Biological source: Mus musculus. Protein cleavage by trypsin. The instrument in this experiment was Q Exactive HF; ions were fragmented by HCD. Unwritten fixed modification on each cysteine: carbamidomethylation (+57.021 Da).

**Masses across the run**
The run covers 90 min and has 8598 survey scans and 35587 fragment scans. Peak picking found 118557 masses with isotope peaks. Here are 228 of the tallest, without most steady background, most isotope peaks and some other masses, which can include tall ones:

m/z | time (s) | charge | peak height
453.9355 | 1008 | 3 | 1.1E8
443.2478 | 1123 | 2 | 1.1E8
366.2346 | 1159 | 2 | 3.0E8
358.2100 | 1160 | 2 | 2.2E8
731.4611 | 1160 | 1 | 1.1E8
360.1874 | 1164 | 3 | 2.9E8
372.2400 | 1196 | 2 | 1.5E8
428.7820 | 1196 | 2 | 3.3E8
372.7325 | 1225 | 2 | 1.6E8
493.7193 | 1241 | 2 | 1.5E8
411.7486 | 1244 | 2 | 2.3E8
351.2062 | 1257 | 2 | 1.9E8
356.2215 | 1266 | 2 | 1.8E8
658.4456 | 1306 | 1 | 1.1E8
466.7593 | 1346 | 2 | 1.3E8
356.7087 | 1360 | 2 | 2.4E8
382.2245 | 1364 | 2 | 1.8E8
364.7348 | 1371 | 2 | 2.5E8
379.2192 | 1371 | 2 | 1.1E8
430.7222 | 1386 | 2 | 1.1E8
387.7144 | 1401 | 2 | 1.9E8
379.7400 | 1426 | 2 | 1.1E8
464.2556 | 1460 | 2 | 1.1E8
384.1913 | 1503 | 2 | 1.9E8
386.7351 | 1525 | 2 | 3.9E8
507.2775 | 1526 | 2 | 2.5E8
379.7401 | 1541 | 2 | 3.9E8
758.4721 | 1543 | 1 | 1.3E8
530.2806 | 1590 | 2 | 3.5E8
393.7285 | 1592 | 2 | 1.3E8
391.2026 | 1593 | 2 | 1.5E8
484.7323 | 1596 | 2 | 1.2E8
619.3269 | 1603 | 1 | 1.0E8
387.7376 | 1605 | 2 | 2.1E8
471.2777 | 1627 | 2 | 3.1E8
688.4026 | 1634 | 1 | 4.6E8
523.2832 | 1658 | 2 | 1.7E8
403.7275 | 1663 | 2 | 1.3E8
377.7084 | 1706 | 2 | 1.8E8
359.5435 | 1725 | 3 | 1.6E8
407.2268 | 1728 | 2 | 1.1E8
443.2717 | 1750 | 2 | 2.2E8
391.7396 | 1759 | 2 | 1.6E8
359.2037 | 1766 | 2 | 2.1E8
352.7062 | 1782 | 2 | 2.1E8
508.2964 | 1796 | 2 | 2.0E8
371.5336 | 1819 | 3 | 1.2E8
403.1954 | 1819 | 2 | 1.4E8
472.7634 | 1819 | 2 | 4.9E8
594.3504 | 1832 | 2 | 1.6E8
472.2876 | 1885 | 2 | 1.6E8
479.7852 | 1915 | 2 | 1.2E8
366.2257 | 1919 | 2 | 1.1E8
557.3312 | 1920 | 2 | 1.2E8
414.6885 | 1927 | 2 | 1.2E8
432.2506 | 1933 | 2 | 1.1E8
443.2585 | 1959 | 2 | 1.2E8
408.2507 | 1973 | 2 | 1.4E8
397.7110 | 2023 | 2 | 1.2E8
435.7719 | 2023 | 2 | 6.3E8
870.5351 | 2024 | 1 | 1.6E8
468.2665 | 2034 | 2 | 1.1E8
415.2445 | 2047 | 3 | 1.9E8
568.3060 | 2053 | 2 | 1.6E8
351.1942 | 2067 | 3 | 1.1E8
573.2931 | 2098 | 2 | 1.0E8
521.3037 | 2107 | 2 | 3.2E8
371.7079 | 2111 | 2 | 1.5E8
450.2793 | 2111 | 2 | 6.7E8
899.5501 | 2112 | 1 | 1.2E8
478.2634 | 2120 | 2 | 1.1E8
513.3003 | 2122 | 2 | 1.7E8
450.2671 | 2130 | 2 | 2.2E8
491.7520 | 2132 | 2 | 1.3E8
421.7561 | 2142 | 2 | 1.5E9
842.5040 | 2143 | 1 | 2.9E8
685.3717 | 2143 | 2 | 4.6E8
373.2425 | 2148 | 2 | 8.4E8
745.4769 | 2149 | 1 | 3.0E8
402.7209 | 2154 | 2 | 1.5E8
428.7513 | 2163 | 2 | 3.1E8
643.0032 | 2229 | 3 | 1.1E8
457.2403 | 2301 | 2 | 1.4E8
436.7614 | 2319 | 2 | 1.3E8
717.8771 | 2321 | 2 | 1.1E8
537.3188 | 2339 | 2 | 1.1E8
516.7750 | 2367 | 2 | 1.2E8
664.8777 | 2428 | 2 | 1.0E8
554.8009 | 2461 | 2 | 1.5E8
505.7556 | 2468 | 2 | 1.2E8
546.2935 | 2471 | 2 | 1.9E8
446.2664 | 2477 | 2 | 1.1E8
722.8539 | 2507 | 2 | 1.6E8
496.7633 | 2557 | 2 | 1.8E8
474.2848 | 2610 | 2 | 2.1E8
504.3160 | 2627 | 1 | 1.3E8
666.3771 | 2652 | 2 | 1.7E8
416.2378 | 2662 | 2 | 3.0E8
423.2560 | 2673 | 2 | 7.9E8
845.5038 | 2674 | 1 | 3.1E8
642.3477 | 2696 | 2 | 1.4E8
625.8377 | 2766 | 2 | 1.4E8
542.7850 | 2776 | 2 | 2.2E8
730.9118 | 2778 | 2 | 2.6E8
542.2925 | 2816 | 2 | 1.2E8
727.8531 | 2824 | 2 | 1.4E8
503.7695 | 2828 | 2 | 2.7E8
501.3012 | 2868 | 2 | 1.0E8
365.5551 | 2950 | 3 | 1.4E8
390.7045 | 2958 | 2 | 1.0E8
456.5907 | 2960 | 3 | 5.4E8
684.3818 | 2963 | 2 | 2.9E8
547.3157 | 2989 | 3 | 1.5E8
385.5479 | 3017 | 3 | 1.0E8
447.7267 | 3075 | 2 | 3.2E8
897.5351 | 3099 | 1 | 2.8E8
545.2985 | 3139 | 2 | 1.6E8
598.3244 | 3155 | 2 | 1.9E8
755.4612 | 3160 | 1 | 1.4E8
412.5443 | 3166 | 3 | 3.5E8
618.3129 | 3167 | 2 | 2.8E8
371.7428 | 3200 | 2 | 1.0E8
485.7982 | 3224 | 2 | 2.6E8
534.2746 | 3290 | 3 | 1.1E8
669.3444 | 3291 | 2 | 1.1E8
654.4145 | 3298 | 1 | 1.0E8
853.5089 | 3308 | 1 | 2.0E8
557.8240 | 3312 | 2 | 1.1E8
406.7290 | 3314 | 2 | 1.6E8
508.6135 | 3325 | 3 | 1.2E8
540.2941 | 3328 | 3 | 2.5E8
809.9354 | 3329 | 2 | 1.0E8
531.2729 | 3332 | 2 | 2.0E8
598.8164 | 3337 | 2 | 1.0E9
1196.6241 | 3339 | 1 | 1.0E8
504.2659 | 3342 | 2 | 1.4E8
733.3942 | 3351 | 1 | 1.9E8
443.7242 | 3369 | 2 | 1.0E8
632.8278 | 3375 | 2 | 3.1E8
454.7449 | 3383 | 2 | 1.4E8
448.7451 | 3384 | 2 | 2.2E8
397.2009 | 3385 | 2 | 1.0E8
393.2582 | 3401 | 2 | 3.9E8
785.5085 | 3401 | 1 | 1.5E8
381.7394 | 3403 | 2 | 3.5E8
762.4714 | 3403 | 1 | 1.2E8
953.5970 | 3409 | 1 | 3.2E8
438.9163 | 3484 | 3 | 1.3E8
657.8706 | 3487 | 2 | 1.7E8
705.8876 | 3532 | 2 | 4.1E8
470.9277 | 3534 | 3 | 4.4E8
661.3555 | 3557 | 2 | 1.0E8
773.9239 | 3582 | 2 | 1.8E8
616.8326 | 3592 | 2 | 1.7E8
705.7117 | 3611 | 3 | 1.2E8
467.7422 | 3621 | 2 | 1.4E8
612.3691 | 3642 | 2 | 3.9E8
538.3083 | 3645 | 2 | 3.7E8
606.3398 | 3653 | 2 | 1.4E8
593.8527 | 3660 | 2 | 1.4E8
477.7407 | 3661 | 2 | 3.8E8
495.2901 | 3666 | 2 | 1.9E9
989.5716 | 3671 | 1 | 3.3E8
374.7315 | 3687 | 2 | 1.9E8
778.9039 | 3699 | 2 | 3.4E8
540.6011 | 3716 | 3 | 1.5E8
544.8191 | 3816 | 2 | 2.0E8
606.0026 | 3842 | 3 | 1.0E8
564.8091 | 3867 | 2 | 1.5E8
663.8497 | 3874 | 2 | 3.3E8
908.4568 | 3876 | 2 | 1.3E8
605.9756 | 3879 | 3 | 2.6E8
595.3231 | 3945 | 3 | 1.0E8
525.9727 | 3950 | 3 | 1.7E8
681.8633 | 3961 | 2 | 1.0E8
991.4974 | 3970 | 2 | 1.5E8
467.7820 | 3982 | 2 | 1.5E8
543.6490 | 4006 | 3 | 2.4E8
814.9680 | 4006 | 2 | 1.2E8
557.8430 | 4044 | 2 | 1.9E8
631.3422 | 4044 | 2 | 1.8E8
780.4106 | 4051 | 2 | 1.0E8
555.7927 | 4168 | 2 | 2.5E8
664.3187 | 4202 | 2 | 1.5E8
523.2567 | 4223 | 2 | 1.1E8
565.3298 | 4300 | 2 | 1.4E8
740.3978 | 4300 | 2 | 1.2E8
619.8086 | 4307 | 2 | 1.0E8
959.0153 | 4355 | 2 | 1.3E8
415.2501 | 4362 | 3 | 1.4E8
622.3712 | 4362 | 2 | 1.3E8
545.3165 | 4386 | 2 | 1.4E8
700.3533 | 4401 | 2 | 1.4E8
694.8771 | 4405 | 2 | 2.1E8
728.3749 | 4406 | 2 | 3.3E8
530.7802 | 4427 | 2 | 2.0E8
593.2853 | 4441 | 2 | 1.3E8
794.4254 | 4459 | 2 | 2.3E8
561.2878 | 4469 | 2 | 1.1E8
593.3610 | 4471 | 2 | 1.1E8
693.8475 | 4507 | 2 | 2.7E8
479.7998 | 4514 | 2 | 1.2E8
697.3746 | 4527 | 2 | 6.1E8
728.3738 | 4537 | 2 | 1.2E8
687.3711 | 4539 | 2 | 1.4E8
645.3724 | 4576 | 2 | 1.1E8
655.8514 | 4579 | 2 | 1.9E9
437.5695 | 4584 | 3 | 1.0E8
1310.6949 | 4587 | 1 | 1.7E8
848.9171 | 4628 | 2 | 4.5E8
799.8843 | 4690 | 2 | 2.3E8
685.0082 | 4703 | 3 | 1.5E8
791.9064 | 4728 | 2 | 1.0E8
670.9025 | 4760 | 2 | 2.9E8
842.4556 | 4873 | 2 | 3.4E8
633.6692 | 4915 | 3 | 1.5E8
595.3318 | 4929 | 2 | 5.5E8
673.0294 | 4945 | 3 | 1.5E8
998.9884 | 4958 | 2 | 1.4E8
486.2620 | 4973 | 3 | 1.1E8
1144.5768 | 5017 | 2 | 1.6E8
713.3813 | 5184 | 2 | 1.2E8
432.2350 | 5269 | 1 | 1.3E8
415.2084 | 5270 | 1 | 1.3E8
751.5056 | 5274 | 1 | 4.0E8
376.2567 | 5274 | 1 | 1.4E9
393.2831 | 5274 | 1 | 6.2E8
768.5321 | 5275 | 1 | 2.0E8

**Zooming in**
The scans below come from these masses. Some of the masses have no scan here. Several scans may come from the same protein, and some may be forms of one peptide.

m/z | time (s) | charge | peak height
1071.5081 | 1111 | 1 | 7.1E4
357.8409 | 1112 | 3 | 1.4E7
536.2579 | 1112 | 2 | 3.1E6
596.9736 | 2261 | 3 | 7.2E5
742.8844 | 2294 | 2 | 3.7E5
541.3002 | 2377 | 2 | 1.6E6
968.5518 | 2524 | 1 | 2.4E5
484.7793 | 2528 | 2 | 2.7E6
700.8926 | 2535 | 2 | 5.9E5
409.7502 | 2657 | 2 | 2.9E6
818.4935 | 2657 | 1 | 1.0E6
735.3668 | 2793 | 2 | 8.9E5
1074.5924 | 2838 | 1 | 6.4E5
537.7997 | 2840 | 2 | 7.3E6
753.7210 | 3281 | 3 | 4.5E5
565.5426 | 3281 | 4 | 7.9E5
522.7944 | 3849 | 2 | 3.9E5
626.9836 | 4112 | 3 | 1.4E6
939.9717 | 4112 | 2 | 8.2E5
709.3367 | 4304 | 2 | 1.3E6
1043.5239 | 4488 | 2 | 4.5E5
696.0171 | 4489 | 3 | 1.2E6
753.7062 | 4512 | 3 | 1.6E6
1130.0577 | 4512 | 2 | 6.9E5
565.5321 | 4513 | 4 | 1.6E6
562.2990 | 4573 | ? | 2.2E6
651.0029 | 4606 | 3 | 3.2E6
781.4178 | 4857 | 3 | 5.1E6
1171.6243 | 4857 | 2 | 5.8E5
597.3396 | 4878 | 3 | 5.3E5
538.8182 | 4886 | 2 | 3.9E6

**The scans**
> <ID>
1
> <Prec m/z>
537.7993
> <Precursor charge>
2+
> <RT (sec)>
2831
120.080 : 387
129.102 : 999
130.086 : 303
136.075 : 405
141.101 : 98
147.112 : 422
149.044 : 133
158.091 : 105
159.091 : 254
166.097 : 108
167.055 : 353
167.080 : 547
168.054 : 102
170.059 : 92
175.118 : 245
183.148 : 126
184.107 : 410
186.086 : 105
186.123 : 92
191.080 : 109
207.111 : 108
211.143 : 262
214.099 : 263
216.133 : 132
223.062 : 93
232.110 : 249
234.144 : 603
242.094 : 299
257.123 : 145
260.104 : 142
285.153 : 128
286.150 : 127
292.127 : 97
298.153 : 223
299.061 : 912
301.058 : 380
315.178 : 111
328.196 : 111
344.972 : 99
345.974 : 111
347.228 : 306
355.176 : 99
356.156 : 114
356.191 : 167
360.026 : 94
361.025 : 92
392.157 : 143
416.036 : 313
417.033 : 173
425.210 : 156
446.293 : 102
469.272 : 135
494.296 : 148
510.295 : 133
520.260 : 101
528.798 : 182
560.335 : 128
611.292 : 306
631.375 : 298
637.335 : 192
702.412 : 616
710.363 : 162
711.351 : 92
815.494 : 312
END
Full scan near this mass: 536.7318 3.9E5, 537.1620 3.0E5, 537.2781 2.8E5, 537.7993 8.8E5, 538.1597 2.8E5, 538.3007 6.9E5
Sequence: QMIAANVLSK (very strong, 99%)
Fragment assignments: {"y1-H2O": 129.102, "y1-NH3": 130.086, "y1": 147.112, "y2-H2O": 216.133, "a2": 232.110, "y2": 234.144, "b2-H2O": 242.094, "AAN internal": 257.123, "b2": 260.104, "ANV internal": 285.153, "y3": 347.228, "b3-H2O": 355.176, "AANV internal": 356.191, "y4": 446.293, "prec-H2O^2": 528.798, "y5": 560.335, "b6-H2O": 611.292, "y6": 631.375, "y7": 702.412, "b7-H2O": 710.363, "b7-NH3": 711.351, "y8": 815.494}

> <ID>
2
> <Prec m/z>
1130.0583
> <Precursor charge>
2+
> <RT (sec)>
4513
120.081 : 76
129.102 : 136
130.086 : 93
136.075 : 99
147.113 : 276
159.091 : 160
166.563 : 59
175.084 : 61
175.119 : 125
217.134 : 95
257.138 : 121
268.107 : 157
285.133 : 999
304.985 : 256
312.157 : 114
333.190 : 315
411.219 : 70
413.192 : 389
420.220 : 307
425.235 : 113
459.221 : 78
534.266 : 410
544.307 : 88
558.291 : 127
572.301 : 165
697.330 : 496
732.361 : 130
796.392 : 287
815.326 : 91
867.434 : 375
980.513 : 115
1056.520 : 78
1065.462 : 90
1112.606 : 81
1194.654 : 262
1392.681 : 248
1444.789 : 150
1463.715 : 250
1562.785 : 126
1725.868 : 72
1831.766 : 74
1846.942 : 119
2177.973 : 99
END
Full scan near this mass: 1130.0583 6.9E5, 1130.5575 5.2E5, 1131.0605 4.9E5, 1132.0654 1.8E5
Sequence: FHQTEGDHLTLLAVYNSWK (very strong, 99%)
Fragment assignments: {"immonium F": 120.081, "y1-H2O": 129.102, "y1-NH3": 130.086, "immonium Y": 136.075, "y1": 147.113, "immonium W": 159.091, "a2": 257.138, "b2": 285.133, "y2": 333.190, "b3": 413.192, "y3": 420.220, "y4": 534.266, "y5": 697.330, "b13^2": 732.361, "y6": 796.392, "b7": 815.326, "y7": 867.434, "y8": 980.513, "y18^2": 1056.520, "b9": 1065.462, "y10": 1194.654, "b12": 1392.681, "y12": 1444.789, "b13": 1463.715, "b14": 1562.785, "b15": 1725.868, "y16": 1846.942}

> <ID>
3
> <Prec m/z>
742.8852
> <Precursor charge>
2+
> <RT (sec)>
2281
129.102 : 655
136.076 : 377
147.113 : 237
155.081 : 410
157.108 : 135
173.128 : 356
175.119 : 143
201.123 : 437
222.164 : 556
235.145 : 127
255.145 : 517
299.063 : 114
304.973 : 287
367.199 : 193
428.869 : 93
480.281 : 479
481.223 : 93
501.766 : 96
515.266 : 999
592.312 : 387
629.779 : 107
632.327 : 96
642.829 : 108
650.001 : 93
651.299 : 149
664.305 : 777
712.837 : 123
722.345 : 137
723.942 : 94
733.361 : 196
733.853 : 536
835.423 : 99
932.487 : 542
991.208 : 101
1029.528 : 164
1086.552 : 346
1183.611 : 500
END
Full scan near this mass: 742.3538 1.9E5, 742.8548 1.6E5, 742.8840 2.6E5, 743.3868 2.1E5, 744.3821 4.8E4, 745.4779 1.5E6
Sequence: SLTPGPPIASGSTGSR (very strong, 99%)
Fragment assignments: {"PG internal": 155.081, "y1-H2O": 157.108, "a2": 173.128, "y1": 175.119, "b2": 201.123, "y11^2": 515.266, "y13^2": 592.312, "y14^2": 642.829, "y7": 651.299, "y8": 722.345, "y9": 835.423, "y10": 932.487, "y11": 1029.528, "y12": 1086.552, "y13": 1183.611}

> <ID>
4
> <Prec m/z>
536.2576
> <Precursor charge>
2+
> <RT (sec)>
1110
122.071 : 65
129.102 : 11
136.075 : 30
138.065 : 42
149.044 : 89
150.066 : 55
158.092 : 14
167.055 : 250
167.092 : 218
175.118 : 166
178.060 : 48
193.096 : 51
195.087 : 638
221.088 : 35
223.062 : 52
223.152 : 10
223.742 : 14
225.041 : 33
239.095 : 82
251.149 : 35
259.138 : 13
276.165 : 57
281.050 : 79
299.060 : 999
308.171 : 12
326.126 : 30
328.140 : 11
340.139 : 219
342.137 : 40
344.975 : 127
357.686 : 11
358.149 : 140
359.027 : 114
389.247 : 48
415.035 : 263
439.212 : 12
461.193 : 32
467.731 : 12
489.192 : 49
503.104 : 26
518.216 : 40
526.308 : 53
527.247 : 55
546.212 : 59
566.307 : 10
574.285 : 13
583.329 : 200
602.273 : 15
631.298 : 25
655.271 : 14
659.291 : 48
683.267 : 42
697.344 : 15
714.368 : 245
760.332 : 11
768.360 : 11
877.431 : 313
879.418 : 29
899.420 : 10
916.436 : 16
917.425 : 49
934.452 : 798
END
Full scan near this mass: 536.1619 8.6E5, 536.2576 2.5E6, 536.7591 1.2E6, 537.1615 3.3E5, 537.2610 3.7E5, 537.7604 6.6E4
Sequence: HGYMGHLTR (very strong, 99%)
Fragment assignments: {"immonium Y": 136.075, "y1-NH3": 158.092, "a2": 167.092, "y1": 175.118, "b2": 195.087, "HL-CO internal": 223.152, "HL internal": 251.149, "y2-NH3": 259.138, "y2": 276.165, "GHL internal": 308.171, "MGH internal": 326.126, "b3-H2O": 340.139, "b6^2": 342.137, "y6^2": 357.686, "b3": 358.149, "y3": 389.247, "MGHL internal": 439.212, "a4": 461.193, "y8^2": 467.731, "b4": 489.192, "a5": 518.216, "y4": 526.308, "b5": 546.212, "y5-NH3": 566.307, "y5": 583.329, "a6": 655.271, "b6": 683.267, "y6-NH3": 697.344, "y6": 714.368, "y7": 877.431, "y8-H2O": 916.436, "y8-NH3": 917.425, "y8": 934.452}

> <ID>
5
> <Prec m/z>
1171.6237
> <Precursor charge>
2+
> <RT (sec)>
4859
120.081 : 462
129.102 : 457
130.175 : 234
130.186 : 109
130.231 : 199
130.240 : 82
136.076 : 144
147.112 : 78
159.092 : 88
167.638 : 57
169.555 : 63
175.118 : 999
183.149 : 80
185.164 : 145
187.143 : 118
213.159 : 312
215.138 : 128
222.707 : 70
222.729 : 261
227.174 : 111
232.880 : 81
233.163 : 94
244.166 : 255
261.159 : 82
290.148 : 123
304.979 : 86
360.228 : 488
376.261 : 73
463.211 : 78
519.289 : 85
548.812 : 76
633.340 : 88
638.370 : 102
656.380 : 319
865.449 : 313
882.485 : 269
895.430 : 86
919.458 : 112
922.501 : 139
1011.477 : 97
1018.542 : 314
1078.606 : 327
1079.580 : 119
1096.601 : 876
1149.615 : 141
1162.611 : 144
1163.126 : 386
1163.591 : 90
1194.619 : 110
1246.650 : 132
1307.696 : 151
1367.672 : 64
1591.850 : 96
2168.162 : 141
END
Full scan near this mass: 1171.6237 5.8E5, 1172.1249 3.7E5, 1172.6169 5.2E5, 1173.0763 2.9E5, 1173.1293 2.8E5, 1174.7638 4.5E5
Sequence: VLFICTANVIDTIPEPLRDR (very strong, 99%)
Fragment assignments: {"immonium F": 120.081, "y1": 175.118, "a2": 185.164, "TI-CO internal": 187.143, "b2": 213.159, "TI internal": 215.138, "LF-CO internal": 233.163, "LF internal": 261.159, "y2": 290.148, "b3": 360.228, "b5": 633.340, "y5-H2O": 638.370, "y5": 656.380, "y7-NH3": 865.449, "y7": 882.485, "b8": 919.458, "b9": 1018.542, "y9-H2O": 1078.606, "y9-NH3": 1079.580, "y9": 1096.601, "prec-H2O^2": 1162.611, "prec-NH3^2": 1163.126, "y10-NH3": 1194.619, "b11": 1246.650, "y11-NH3": 1307.696, "y14-NH3": 1591.850, "b19": 2168.162}

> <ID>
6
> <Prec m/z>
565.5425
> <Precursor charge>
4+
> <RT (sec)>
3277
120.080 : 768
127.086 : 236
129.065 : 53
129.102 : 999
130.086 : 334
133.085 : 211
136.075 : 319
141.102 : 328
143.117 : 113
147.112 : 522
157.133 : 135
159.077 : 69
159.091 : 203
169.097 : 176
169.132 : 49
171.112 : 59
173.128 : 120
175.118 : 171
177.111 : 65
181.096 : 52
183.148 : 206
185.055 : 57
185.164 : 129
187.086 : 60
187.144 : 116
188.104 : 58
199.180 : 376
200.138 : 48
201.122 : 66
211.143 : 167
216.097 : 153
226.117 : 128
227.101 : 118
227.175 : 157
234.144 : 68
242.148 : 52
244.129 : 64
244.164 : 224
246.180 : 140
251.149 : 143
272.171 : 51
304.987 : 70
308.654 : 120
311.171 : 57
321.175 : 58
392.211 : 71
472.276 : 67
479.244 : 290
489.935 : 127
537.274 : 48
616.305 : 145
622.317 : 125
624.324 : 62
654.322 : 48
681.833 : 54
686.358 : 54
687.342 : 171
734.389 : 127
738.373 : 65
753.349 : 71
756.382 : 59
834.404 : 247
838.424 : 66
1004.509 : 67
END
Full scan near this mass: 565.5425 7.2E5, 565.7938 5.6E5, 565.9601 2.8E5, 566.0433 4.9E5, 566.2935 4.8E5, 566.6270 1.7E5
Sequence: LPASNTSLLDKDGIFAHSASSK (very strong, 99%)
Fragment assignments: {"immonium F": 120.080, "y1-H2O": 129.102, "y1-NH3": 130.086, "y1": 147.112, "a2": 183.148, "b2": 211.143, "y2": 234.144, "y6^2": 308.654, "y3": 321.175, "y4": 392.211, "y5": 479.244, "y21^4": 537.274, "y6": 616.305, "y12^2": 624.324, "y13^2": 681.833, "y7": 687.342, "y14^2": 738.373, "y8": 834.404, "y16^2": 838.424, "y10": 1004.509}

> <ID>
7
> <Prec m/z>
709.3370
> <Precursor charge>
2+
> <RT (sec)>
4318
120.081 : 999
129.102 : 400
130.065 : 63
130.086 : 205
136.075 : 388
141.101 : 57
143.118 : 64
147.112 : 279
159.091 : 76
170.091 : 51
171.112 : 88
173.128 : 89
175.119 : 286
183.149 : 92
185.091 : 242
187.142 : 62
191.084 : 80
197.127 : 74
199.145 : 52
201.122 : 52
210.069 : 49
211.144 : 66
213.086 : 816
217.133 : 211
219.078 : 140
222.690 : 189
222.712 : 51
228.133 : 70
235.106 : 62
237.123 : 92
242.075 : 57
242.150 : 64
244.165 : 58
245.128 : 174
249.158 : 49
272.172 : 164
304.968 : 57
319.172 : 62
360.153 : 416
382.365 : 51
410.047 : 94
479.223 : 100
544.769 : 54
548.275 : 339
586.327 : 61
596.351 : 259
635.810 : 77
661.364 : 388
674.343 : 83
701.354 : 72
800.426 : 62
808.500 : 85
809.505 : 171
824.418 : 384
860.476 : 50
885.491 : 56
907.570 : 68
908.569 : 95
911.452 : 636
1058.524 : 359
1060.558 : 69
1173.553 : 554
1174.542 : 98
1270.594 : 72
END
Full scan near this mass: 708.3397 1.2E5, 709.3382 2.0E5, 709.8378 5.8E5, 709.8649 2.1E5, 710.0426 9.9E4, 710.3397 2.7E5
Sequence: FPDFSYITQSGR (very strong, 99%)
Fragment assignments: {"immonium F": 120.081, "immonium Y": 136.075, "y1": 175.119, "PD-CO internal": 185.091, "PD internal": 213.086, "a2": 217.133, "FS internal": 235.106, "b2": 245.128, "y3": 319.172, "b3": 360.153, "y5": 548.275, "y11^2": 635.810, "y6": 661.364, "y7": 824.418, "y8": 911.452, "y9": 1058.524, "y10": 1173.553, "y11": 1270.594}

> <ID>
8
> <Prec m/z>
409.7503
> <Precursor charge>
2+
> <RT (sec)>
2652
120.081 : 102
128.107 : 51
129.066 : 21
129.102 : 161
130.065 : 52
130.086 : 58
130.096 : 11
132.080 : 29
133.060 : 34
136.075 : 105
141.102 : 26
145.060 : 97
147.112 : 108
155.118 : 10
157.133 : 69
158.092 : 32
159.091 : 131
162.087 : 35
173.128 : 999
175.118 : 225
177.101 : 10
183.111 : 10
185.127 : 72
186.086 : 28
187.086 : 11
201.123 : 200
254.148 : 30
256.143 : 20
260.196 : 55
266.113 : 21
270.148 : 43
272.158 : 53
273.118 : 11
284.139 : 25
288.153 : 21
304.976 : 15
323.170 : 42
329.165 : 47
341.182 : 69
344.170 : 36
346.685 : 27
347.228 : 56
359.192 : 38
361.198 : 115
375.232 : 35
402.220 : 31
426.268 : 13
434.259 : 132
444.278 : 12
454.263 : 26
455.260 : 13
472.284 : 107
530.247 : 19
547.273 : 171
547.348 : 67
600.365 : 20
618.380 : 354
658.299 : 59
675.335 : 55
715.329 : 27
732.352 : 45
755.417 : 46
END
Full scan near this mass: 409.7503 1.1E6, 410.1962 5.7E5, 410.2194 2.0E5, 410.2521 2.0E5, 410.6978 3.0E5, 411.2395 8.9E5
Sequence: SLALSSLK (very strong, 99%)
Fragment assignments: {"y1-H2O": 129.102, "y1-NH3": 130.086, "y1": 147.112, "LA-CO internal": 157.133, "a2": 173.128, "b2-H2O": 183.111, "LA internal": 185.127, "b2": 201.123, "b3-H2O": 254.148, "y2": 260.196, "b3": 272.158, "LSS internal": 288.153, "y3": 347.228, "ALSS internal": 359.192, "y4": 434.259, "b5-H2O": 454.263, "y5": 547.348, "y6-H2O": 600.365, "y6": 618.380}

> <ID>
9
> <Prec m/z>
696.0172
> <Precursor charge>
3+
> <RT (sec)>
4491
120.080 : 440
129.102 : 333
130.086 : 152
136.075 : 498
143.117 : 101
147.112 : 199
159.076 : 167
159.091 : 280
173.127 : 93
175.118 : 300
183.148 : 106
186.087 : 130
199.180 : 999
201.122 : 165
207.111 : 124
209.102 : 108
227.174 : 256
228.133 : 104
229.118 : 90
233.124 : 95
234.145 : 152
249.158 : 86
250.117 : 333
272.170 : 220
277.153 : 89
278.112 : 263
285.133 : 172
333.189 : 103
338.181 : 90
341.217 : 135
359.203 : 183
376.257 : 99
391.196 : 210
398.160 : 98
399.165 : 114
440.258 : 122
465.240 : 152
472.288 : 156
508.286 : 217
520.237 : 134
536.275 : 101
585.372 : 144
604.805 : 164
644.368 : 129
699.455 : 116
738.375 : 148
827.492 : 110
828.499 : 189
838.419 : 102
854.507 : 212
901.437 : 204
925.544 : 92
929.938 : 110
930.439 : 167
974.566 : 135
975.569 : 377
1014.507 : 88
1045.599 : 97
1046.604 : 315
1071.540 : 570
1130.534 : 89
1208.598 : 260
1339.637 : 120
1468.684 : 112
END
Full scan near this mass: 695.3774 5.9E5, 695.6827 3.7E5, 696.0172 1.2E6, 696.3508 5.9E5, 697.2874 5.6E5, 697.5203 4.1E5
Sequence: LINYIEMHGLYTEGIYR picked at isotope +1 (very strong, 99%)
Fragment assignments: {"immonium Y": 136.075, "y1": 175.118, "a2": 199.180, "b2": 227.174, "y2": 338.181, "b3": 341.217, "INY internal": 391.196, "y4": 508.286, "NYIE internal": 520.237, "y10^2": 604.805, "y6": 738.375, "y7": 901.437, "y15^2": 929.938, "y15^2 M+1": 930.439, "b8": 1014.507, "y10": 1208.598, "y11": 1339.637, "y12": 1468.684}

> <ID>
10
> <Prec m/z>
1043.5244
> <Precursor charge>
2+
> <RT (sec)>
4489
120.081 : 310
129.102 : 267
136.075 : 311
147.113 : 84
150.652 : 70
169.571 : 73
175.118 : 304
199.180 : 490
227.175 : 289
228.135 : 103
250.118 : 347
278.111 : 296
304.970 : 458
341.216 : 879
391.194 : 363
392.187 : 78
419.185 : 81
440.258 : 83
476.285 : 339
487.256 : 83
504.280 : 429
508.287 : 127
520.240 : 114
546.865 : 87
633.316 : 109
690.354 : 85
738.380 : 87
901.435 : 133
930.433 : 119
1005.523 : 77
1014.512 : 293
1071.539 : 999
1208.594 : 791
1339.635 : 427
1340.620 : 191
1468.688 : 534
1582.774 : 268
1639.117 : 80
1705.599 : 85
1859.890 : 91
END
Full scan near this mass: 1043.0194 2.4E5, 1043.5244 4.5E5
Sequence: LINYIEMHGLYTEGIYR picked at isotope +1 (very strong, 99%)
Fragment assignments: {"immonium Y": 136.075, "y1": 175.118, "a2": 199.180, "b2": 227.175, "IN internal": 228.135, "NY-CO internal": 250.118, "NY internal": 278.111, "b3": 341.216, "INY internal": 391.194, "a4": 476.285, "b4-NH3": 487.256, "b4": 504.280, "y4": 508.287, "NYIE internal": 520.240, "y6": 738.380, "y7": 901.435, "b8": 1014.512, "b9": 1071.539, "y10": 1208.594, "y11": 1339.635, "y12": 1468.688}

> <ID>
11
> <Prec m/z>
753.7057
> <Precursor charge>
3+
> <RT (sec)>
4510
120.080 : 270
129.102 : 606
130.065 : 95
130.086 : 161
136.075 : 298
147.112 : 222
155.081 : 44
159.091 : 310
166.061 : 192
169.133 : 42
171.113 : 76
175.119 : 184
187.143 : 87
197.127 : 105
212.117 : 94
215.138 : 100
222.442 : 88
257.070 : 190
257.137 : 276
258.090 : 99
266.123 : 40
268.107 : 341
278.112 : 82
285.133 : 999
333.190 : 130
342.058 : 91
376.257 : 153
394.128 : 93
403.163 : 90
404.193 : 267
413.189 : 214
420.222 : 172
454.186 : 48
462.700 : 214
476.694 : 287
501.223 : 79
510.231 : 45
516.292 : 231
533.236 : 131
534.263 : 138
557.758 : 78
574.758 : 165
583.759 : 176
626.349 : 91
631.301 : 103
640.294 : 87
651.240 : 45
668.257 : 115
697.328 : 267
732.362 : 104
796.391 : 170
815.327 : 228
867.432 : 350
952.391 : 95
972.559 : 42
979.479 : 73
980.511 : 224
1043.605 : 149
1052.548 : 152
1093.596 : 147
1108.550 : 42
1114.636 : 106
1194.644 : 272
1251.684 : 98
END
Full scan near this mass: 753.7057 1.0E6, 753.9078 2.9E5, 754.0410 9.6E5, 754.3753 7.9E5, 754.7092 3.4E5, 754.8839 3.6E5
Same neutral mass as scan 2, in a different charge state and at about the same time. Recurring here: scan 2's y2, y3, y4, y5, y6, y7, y8 and y10.
Sequence: FHQTEGDHLTLLAVYNSWK (very strong, 99%)
Fragment assignments: {"immonium F": 120.080, "y1-H2O": 129.102, "y1-NH3": 130.086, "immonium Y": 136.075, "y1": 147.112, "immonium W": 159.091, "AV internal": 171.113, "LT-CO internal": 187.143, "LT-H2O internal": 197.127, "LT internal": 215.138, "a2": 257.137, "HQ internal": 266.123, "YN internal": 278.112, "b2": 285.133, "y2": 333.190, "b3": 413.189, "y3": 420.222, "b8^2": 476.694, "b9^2": 533.236, "y4": 534.263, "b10-H2O^2": 574.758, "b10^2": 583.759, "b11-H2O^2": 631.301, "b11^2": 640.294, "y5": 697.328, "b13^2": 732.362, "y6": 796.391, "b7": 815.327, "y7": 867.432, "b8": 952.391, "y17-NH3^2": 979.479, "y8": 980.511, "y9": 1093.596, "y10": 1194.644}

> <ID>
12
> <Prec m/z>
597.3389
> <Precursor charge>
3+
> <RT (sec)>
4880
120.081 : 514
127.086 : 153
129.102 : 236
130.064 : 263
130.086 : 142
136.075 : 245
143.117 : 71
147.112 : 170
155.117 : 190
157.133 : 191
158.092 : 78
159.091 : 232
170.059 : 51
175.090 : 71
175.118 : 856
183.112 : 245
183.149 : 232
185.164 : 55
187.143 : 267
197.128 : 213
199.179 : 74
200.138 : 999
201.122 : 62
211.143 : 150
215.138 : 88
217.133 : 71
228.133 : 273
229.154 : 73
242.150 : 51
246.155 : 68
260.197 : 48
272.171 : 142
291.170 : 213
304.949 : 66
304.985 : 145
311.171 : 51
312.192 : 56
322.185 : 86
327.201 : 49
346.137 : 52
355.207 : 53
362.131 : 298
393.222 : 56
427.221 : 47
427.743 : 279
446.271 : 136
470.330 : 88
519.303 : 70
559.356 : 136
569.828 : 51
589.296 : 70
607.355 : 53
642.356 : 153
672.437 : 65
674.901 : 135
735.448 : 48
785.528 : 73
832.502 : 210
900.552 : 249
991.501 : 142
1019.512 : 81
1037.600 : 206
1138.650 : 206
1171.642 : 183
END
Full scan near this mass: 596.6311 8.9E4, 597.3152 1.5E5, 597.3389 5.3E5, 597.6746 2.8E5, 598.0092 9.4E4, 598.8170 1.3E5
Sequence: NLVDPITHDLIISLAR (very strong, 99%)
Fragment assignments: {"y1-NH3": 158.092, "y1": 175.118, "a2": 200.138, "b2": 228.133, "y2": 246.155, "PIT internal": 312.192, "b3": 327.201, "y4": 446.271, "y9^2": 519.303, "y5": 559.356, "y10^2": 569.828, "y6": 672.437, "y12^2": 674.901, "y7": 785.528, "y8": 900.552, "y9": 1037.600, "y10": 1138.650}

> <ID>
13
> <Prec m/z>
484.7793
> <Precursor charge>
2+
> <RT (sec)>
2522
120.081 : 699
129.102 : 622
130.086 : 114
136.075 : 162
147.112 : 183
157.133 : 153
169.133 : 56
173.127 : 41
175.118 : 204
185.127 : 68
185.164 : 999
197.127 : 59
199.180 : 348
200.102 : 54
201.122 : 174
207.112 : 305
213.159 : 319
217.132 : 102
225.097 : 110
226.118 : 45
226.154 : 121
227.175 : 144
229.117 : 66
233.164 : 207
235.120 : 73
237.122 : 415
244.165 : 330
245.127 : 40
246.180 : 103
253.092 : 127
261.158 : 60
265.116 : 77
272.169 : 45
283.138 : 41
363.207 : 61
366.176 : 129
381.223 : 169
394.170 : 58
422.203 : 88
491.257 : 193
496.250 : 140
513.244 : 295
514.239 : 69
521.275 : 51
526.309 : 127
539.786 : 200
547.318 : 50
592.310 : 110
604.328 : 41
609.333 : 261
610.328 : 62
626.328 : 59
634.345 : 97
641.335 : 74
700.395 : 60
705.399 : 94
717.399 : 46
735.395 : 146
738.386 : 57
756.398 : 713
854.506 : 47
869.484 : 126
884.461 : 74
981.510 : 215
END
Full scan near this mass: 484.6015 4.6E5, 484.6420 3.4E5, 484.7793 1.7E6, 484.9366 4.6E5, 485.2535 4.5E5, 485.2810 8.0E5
Sequence: VLFLDHPK (very strong, 99%)
Fragment assignments: {"immonium F": 120.081, "y1-H2O": 129.102, "y1-NH3": 130.086, "y1": 147.112, "a2": 185.164, "LD-CO internal": 201.122, "b2": 213.159, "DH-CO internal": 225.097, "y2-H2O": 226.154, "LD internal": 229.117, "LF-CO internal": 233.164, "HP internal": 235.120, "y2": 244.165, "DH internal": 253.092, "LF internal": 261.158, "LDH internal": 366.176, "y3": 381.223, "y4": 496.250, "FLDH internal": 513.244, "y5-NH3": 592.310, "y5": 609.333, "y6-H2O": 738.386, "y6": 756.398, "y7": 869.484}

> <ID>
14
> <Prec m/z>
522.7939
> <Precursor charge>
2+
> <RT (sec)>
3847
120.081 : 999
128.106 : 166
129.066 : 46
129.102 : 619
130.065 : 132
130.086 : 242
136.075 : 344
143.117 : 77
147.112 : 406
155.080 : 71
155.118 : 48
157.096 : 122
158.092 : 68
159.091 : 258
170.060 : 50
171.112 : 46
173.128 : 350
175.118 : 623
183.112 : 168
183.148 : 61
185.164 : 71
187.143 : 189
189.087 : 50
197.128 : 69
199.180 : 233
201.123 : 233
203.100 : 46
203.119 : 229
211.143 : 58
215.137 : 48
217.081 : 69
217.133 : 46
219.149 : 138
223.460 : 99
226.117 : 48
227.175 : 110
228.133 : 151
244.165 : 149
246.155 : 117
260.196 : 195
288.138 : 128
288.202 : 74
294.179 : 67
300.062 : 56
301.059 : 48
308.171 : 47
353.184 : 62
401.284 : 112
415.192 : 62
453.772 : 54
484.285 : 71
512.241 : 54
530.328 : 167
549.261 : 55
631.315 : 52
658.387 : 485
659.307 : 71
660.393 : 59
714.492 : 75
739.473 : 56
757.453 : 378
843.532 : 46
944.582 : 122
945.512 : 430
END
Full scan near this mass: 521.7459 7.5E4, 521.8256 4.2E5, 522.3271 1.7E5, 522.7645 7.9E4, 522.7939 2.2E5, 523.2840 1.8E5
Sequence: VGMVQELLR (very strong, 99%)
Fragment assignments: {"a2": 129.102, "b2": 157.096, "y1-NH3": 158.092, "y1": 175.118, "b3": 288.138, "y2": 288.202, "y3": 401.284, "y4": 530.328, "y5": 658.387, "y6": 757.453, "y8": 945.512}

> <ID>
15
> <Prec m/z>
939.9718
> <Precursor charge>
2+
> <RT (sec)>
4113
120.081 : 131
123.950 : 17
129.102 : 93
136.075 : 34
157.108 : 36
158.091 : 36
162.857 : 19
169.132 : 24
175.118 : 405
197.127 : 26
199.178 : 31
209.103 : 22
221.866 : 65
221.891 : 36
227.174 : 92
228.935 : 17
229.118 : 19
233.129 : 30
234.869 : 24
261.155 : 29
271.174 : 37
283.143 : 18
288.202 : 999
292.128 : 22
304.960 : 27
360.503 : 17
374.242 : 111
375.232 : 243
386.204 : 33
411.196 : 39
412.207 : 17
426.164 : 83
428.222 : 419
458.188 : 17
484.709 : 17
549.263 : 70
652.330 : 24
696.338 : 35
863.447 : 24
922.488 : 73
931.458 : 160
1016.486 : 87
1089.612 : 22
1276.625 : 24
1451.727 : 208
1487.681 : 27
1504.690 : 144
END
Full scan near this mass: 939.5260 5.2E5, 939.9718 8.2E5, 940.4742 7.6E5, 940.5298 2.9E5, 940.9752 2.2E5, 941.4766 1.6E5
Sequence: RVGDGAGGAFQPYLDSLR (strong, 90%)
Fragment assignments: {"immonium F": 120.081, "immonium Y": 136.075, "y1-H2O": 157.108, "y1-NH3": 158.091, "y1": 175.118, "LD internal": 229.118, "y2-NH3": 271.174, "y2": 288.202, "y3": 375.232, "b4-NH3": 411.196, "b4": 428.222, "y7": 863.447, "prec-NH3^2": 931.458, "b11": 1016.486, "y14": 1451.727, "b15-NH3": 1487.681, "b15": 1504.690}

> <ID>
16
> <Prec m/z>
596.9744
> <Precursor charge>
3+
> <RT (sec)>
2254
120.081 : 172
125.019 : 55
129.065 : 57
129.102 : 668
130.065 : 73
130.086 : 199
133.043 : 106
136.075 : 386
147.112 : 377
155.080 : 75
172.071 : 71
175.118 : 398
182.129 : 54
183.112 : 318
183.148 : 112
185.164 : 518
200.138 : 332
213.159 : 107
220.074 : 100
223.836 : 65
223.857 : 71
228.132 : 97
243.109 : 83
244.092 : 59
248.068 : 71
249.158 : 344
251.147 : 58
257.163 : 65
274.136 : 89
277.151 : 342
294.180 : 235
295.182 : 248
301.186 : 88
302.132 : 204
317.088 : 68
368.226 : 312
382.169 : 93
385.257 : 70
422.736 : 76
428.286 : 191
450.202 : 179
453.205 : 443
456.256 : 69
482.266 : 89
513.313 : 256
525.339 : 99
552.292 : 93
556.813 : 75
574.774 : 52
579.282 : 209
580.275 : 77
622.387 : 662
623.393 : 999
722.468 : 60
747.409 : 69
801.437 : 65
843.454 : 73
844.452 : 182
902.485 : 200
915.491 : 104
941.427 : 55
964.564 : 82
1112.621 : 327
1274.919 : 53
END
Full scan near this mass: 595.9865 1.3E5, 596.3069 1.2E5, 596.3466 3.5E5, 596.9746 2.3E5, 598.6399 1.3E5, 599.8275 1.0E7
Sequence: LVCSSEPITCKPQLR picked at isotope +1 (strong, 85%); or something else (very weak, 15%)
Fragment assignments: {"immonium C(cam)": 133.043, "y1": 175.118, "a2": 185.164, "b2": 213.159, "y4^2": 257.163, "y4": 513.313, "y9^2": 556.813, "y6": 801.437, "y7": 902.485, "y9": 1112.621}

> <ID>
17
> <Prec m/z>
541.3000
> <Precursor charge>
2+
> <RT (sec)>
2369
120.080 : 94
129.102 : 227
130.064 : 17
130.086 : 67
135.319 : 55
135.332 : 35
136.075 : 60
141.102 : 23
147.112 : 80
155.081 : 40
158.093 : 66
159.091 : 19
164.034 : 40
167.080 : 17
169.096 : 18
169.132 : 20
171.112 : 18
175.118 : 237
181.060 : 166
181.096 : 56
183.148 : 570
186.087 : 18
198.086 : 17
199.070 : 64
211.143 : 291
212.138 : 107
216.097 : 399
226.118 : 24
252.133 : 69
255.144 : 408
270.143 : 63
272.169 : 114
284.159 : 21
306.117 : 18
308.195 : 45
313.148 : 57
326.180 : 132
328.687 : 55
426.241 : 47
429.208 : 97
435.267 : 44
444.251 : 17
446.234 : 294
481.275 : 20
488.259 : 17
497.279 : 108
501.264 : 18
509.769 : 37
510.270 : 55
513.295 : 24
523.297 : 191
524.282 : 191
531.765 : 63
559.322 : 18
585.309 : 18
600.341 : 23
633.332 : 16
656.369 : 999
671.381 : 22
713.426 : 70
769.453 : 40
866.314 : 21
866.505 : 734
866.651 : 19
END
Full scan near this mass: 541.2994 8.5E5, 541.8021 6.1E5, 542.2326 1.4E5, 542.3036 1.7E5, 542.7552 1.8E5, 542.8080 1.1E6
Sequence: SQPLPIPSSR (very strong, 99%)
Fragment assignments: {"y1-NH3": 158.093, "y1": 175.118, "PL-CO internal": 183.148, "b2-H2O": 198.086, "b2-NH3": 199.070, "PL internal": 211.143, "b2": 216.097, "QP internal": 226.118, "PLP internal": 308.195, "b3": 313.148, "y6^2": 328.687, "y4-NH3": 429.208, "y4": 446.234, "y5": 559.322, "y6": 656.369, "y7": 769.453, "y8": 866.505}

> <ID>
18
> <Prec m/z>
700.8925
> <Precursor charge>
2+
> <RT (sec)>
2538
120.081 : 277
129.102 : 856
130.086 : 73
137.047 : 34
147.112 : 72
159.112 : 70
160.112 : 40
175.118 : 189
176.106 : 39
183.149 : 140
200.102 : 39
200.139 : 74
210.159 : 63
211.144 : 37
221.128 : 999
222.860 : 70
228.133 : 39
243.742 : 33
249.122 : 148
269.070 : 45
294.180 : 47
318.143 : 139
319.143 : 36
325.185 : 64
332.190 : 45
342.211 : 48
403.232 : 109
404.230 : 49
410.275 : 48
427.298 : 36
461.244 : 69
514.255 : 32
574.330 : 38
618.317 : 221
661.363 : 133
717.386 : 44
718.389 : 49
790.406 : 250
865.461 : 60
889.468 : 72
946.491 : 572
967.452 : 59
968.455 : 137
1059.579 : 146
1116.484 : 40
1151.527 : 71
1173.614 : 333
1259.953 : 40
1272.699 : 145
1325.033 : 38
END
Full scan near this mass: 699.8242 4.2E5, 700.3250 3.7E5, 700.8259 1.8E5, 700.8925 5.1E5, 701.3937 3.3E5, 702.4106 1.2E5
Sequence: KVNLGVESLGGATR (very strong, 99%)
Fragment assignments: {"y1": 175.118, "b2-H2O": 210.159, "b2-NH3": 211.144, "LGG internal": 228.133, "b3-NH3": 325.185, "b3": 342.211, "y4": 404.230, "y5": 461.244, "y6": 574.330, "y7": 661.363, "y8": 790.406, "y9": 889.468, "y10": 946.491, "y11": 1059.579, "y12": 1173.614, "y13": 1272.699}

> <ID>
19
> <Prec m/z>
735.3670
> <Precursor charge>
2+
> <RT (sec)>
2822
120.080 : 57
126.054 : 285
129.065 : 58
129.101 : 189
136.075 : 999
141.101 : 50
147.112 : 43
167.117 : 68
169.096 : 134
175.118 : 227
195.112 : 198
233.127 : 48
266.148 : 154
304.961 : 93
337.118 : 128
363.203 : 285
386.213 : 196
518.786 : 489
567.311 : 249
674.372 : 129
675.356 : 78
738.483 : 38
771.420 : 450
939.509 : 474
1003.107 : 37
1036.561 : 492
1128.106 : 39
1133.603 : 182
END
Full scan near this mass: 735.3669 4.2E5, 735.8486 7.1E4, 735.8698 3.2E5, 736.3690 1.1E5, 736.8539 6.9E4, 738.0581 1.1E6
Sequence: (+42.01)-MYPPPAPPPAPHR (very strong, 99%)
Fragment assignments: {"immonium Y": 136.075, "PA-CO internal": 141.101, "PP-CO internal": 167.117, "PA internal": 169.096, "y1": 175.118, "PP internal": 195.112, "PPA internal": 266.148, "b2": 337.118, "PPPA internal": 363.203, "y7^2": 386.213, "y10^2": 518.786, "y11^2": 567.311, "y6": 674.372, "y7": 771.420, "y9": 939.509, "y10": 1036.561, "y11": 1133.603}

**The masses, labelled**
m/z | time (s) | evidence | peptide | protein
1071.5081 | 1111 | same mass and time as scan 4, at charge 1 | HGYMGHLTR | Ppp6r3
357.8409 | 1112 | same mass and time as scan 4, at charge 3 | HGYMGHLTR | Ppp6r3
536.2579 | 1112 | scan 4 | HGYMGHLTR | Ppp6r3
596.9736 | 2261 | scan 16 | LVCSSEPITCKPQLR picked at isotope +1 | Myo9a
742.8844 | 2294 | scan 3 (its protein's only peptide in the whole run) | SLTPGPPIASGSTGSR | Nek8 (rests on one peptide)
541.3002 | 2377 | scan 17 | SQPLPIPSSR | Grb7
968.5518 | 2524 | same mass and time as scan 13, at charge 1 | VLFLDHPK | Rexo4
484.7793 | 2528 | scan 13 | VLFLDHPK | Rexo4
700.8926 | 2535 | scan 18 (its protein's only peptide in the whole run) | KVNLGVESLGGATR | Znf451 (rests on one peptide)
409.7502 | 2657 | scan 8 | SLALSSLK | Myo9a
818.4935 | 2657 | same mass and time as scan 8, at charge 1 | SLALSSLK | Myo9a
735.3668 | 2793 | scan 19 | (+42.01)-MYPPPAPPPAPHR | Man1b1
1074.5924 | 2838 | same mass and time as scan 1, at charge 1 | QMIAANVLSK | Dhx8
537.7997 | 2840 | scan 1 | QMIAANVLSK | Dhx8
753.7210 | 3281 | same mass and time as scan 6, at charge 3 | LPASNTSLLDKDGIFAHSASSK | Myo9a
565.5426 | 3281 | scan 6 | LPASNTSLLDKDGIFAHSASSK | Myo9a
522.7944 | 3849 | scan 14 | VGMVQELLR | Lrrc75a
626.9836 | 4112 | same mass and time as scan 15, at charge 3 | RVGDGAGGAFQPYLDSLR | Srprb
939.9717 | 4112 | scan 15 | RVGDGAGGAFQPYLDSLR | Srprb
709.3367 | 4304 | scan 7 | FPDFSYITQSGR | Ints11
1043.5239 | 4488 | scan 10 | LINYIEMHGLYTEGIYR picked at isotope +1 | Myo9a
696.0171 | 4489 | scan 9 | LINYIEMHGLYTEGIYR picked at isotope +1 | Myo9a
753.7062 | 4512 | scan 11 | FHQTEGDHLTLLAVYNSWK | Dhx8
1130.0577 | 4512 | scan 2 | FHQTEGDHLTLLAVYNSWK | Dhx8
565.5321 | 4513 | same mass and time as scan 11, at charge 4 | FHQTEGDHLTLLAVYNSWK | Dhx8
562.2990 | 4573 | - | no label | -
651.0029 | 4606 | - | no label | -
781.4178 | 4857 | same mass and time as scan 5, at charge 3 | VLFICTANVIDTIPEPLRDR | Lonp1
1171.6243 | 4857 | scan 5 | VLFICTANVIDTIPEPLRDR | Lonp1
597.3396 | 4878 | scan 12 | NLVDPITHDLIISLAR | Lrrc75a
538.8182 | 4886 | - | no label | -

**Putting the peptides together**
- Scans 1, 2 and 11: 2 peptides of ATP-dependent RNA helicase DHX8 (Dhx8, A2A4P0). These scans cover residues 428-437 and 1059-1077 of its 1244 residues.
- Scans 6, 8, 9, 10 and 16: 4 peptides of Unconventional myosin-IXa (Myo9a, Q8C170). These scans cover residues 811-832, 1404-1418, 2084-2100 and 2392-2399 of its 2542 residues.
- Scans 12 and 14: 2 peptides of Leucine-rich repeat-containing protein 75A (Lrrc75a, Q7TSF4). These scans cover residues 55-63 and 103-118 of its 339 residues.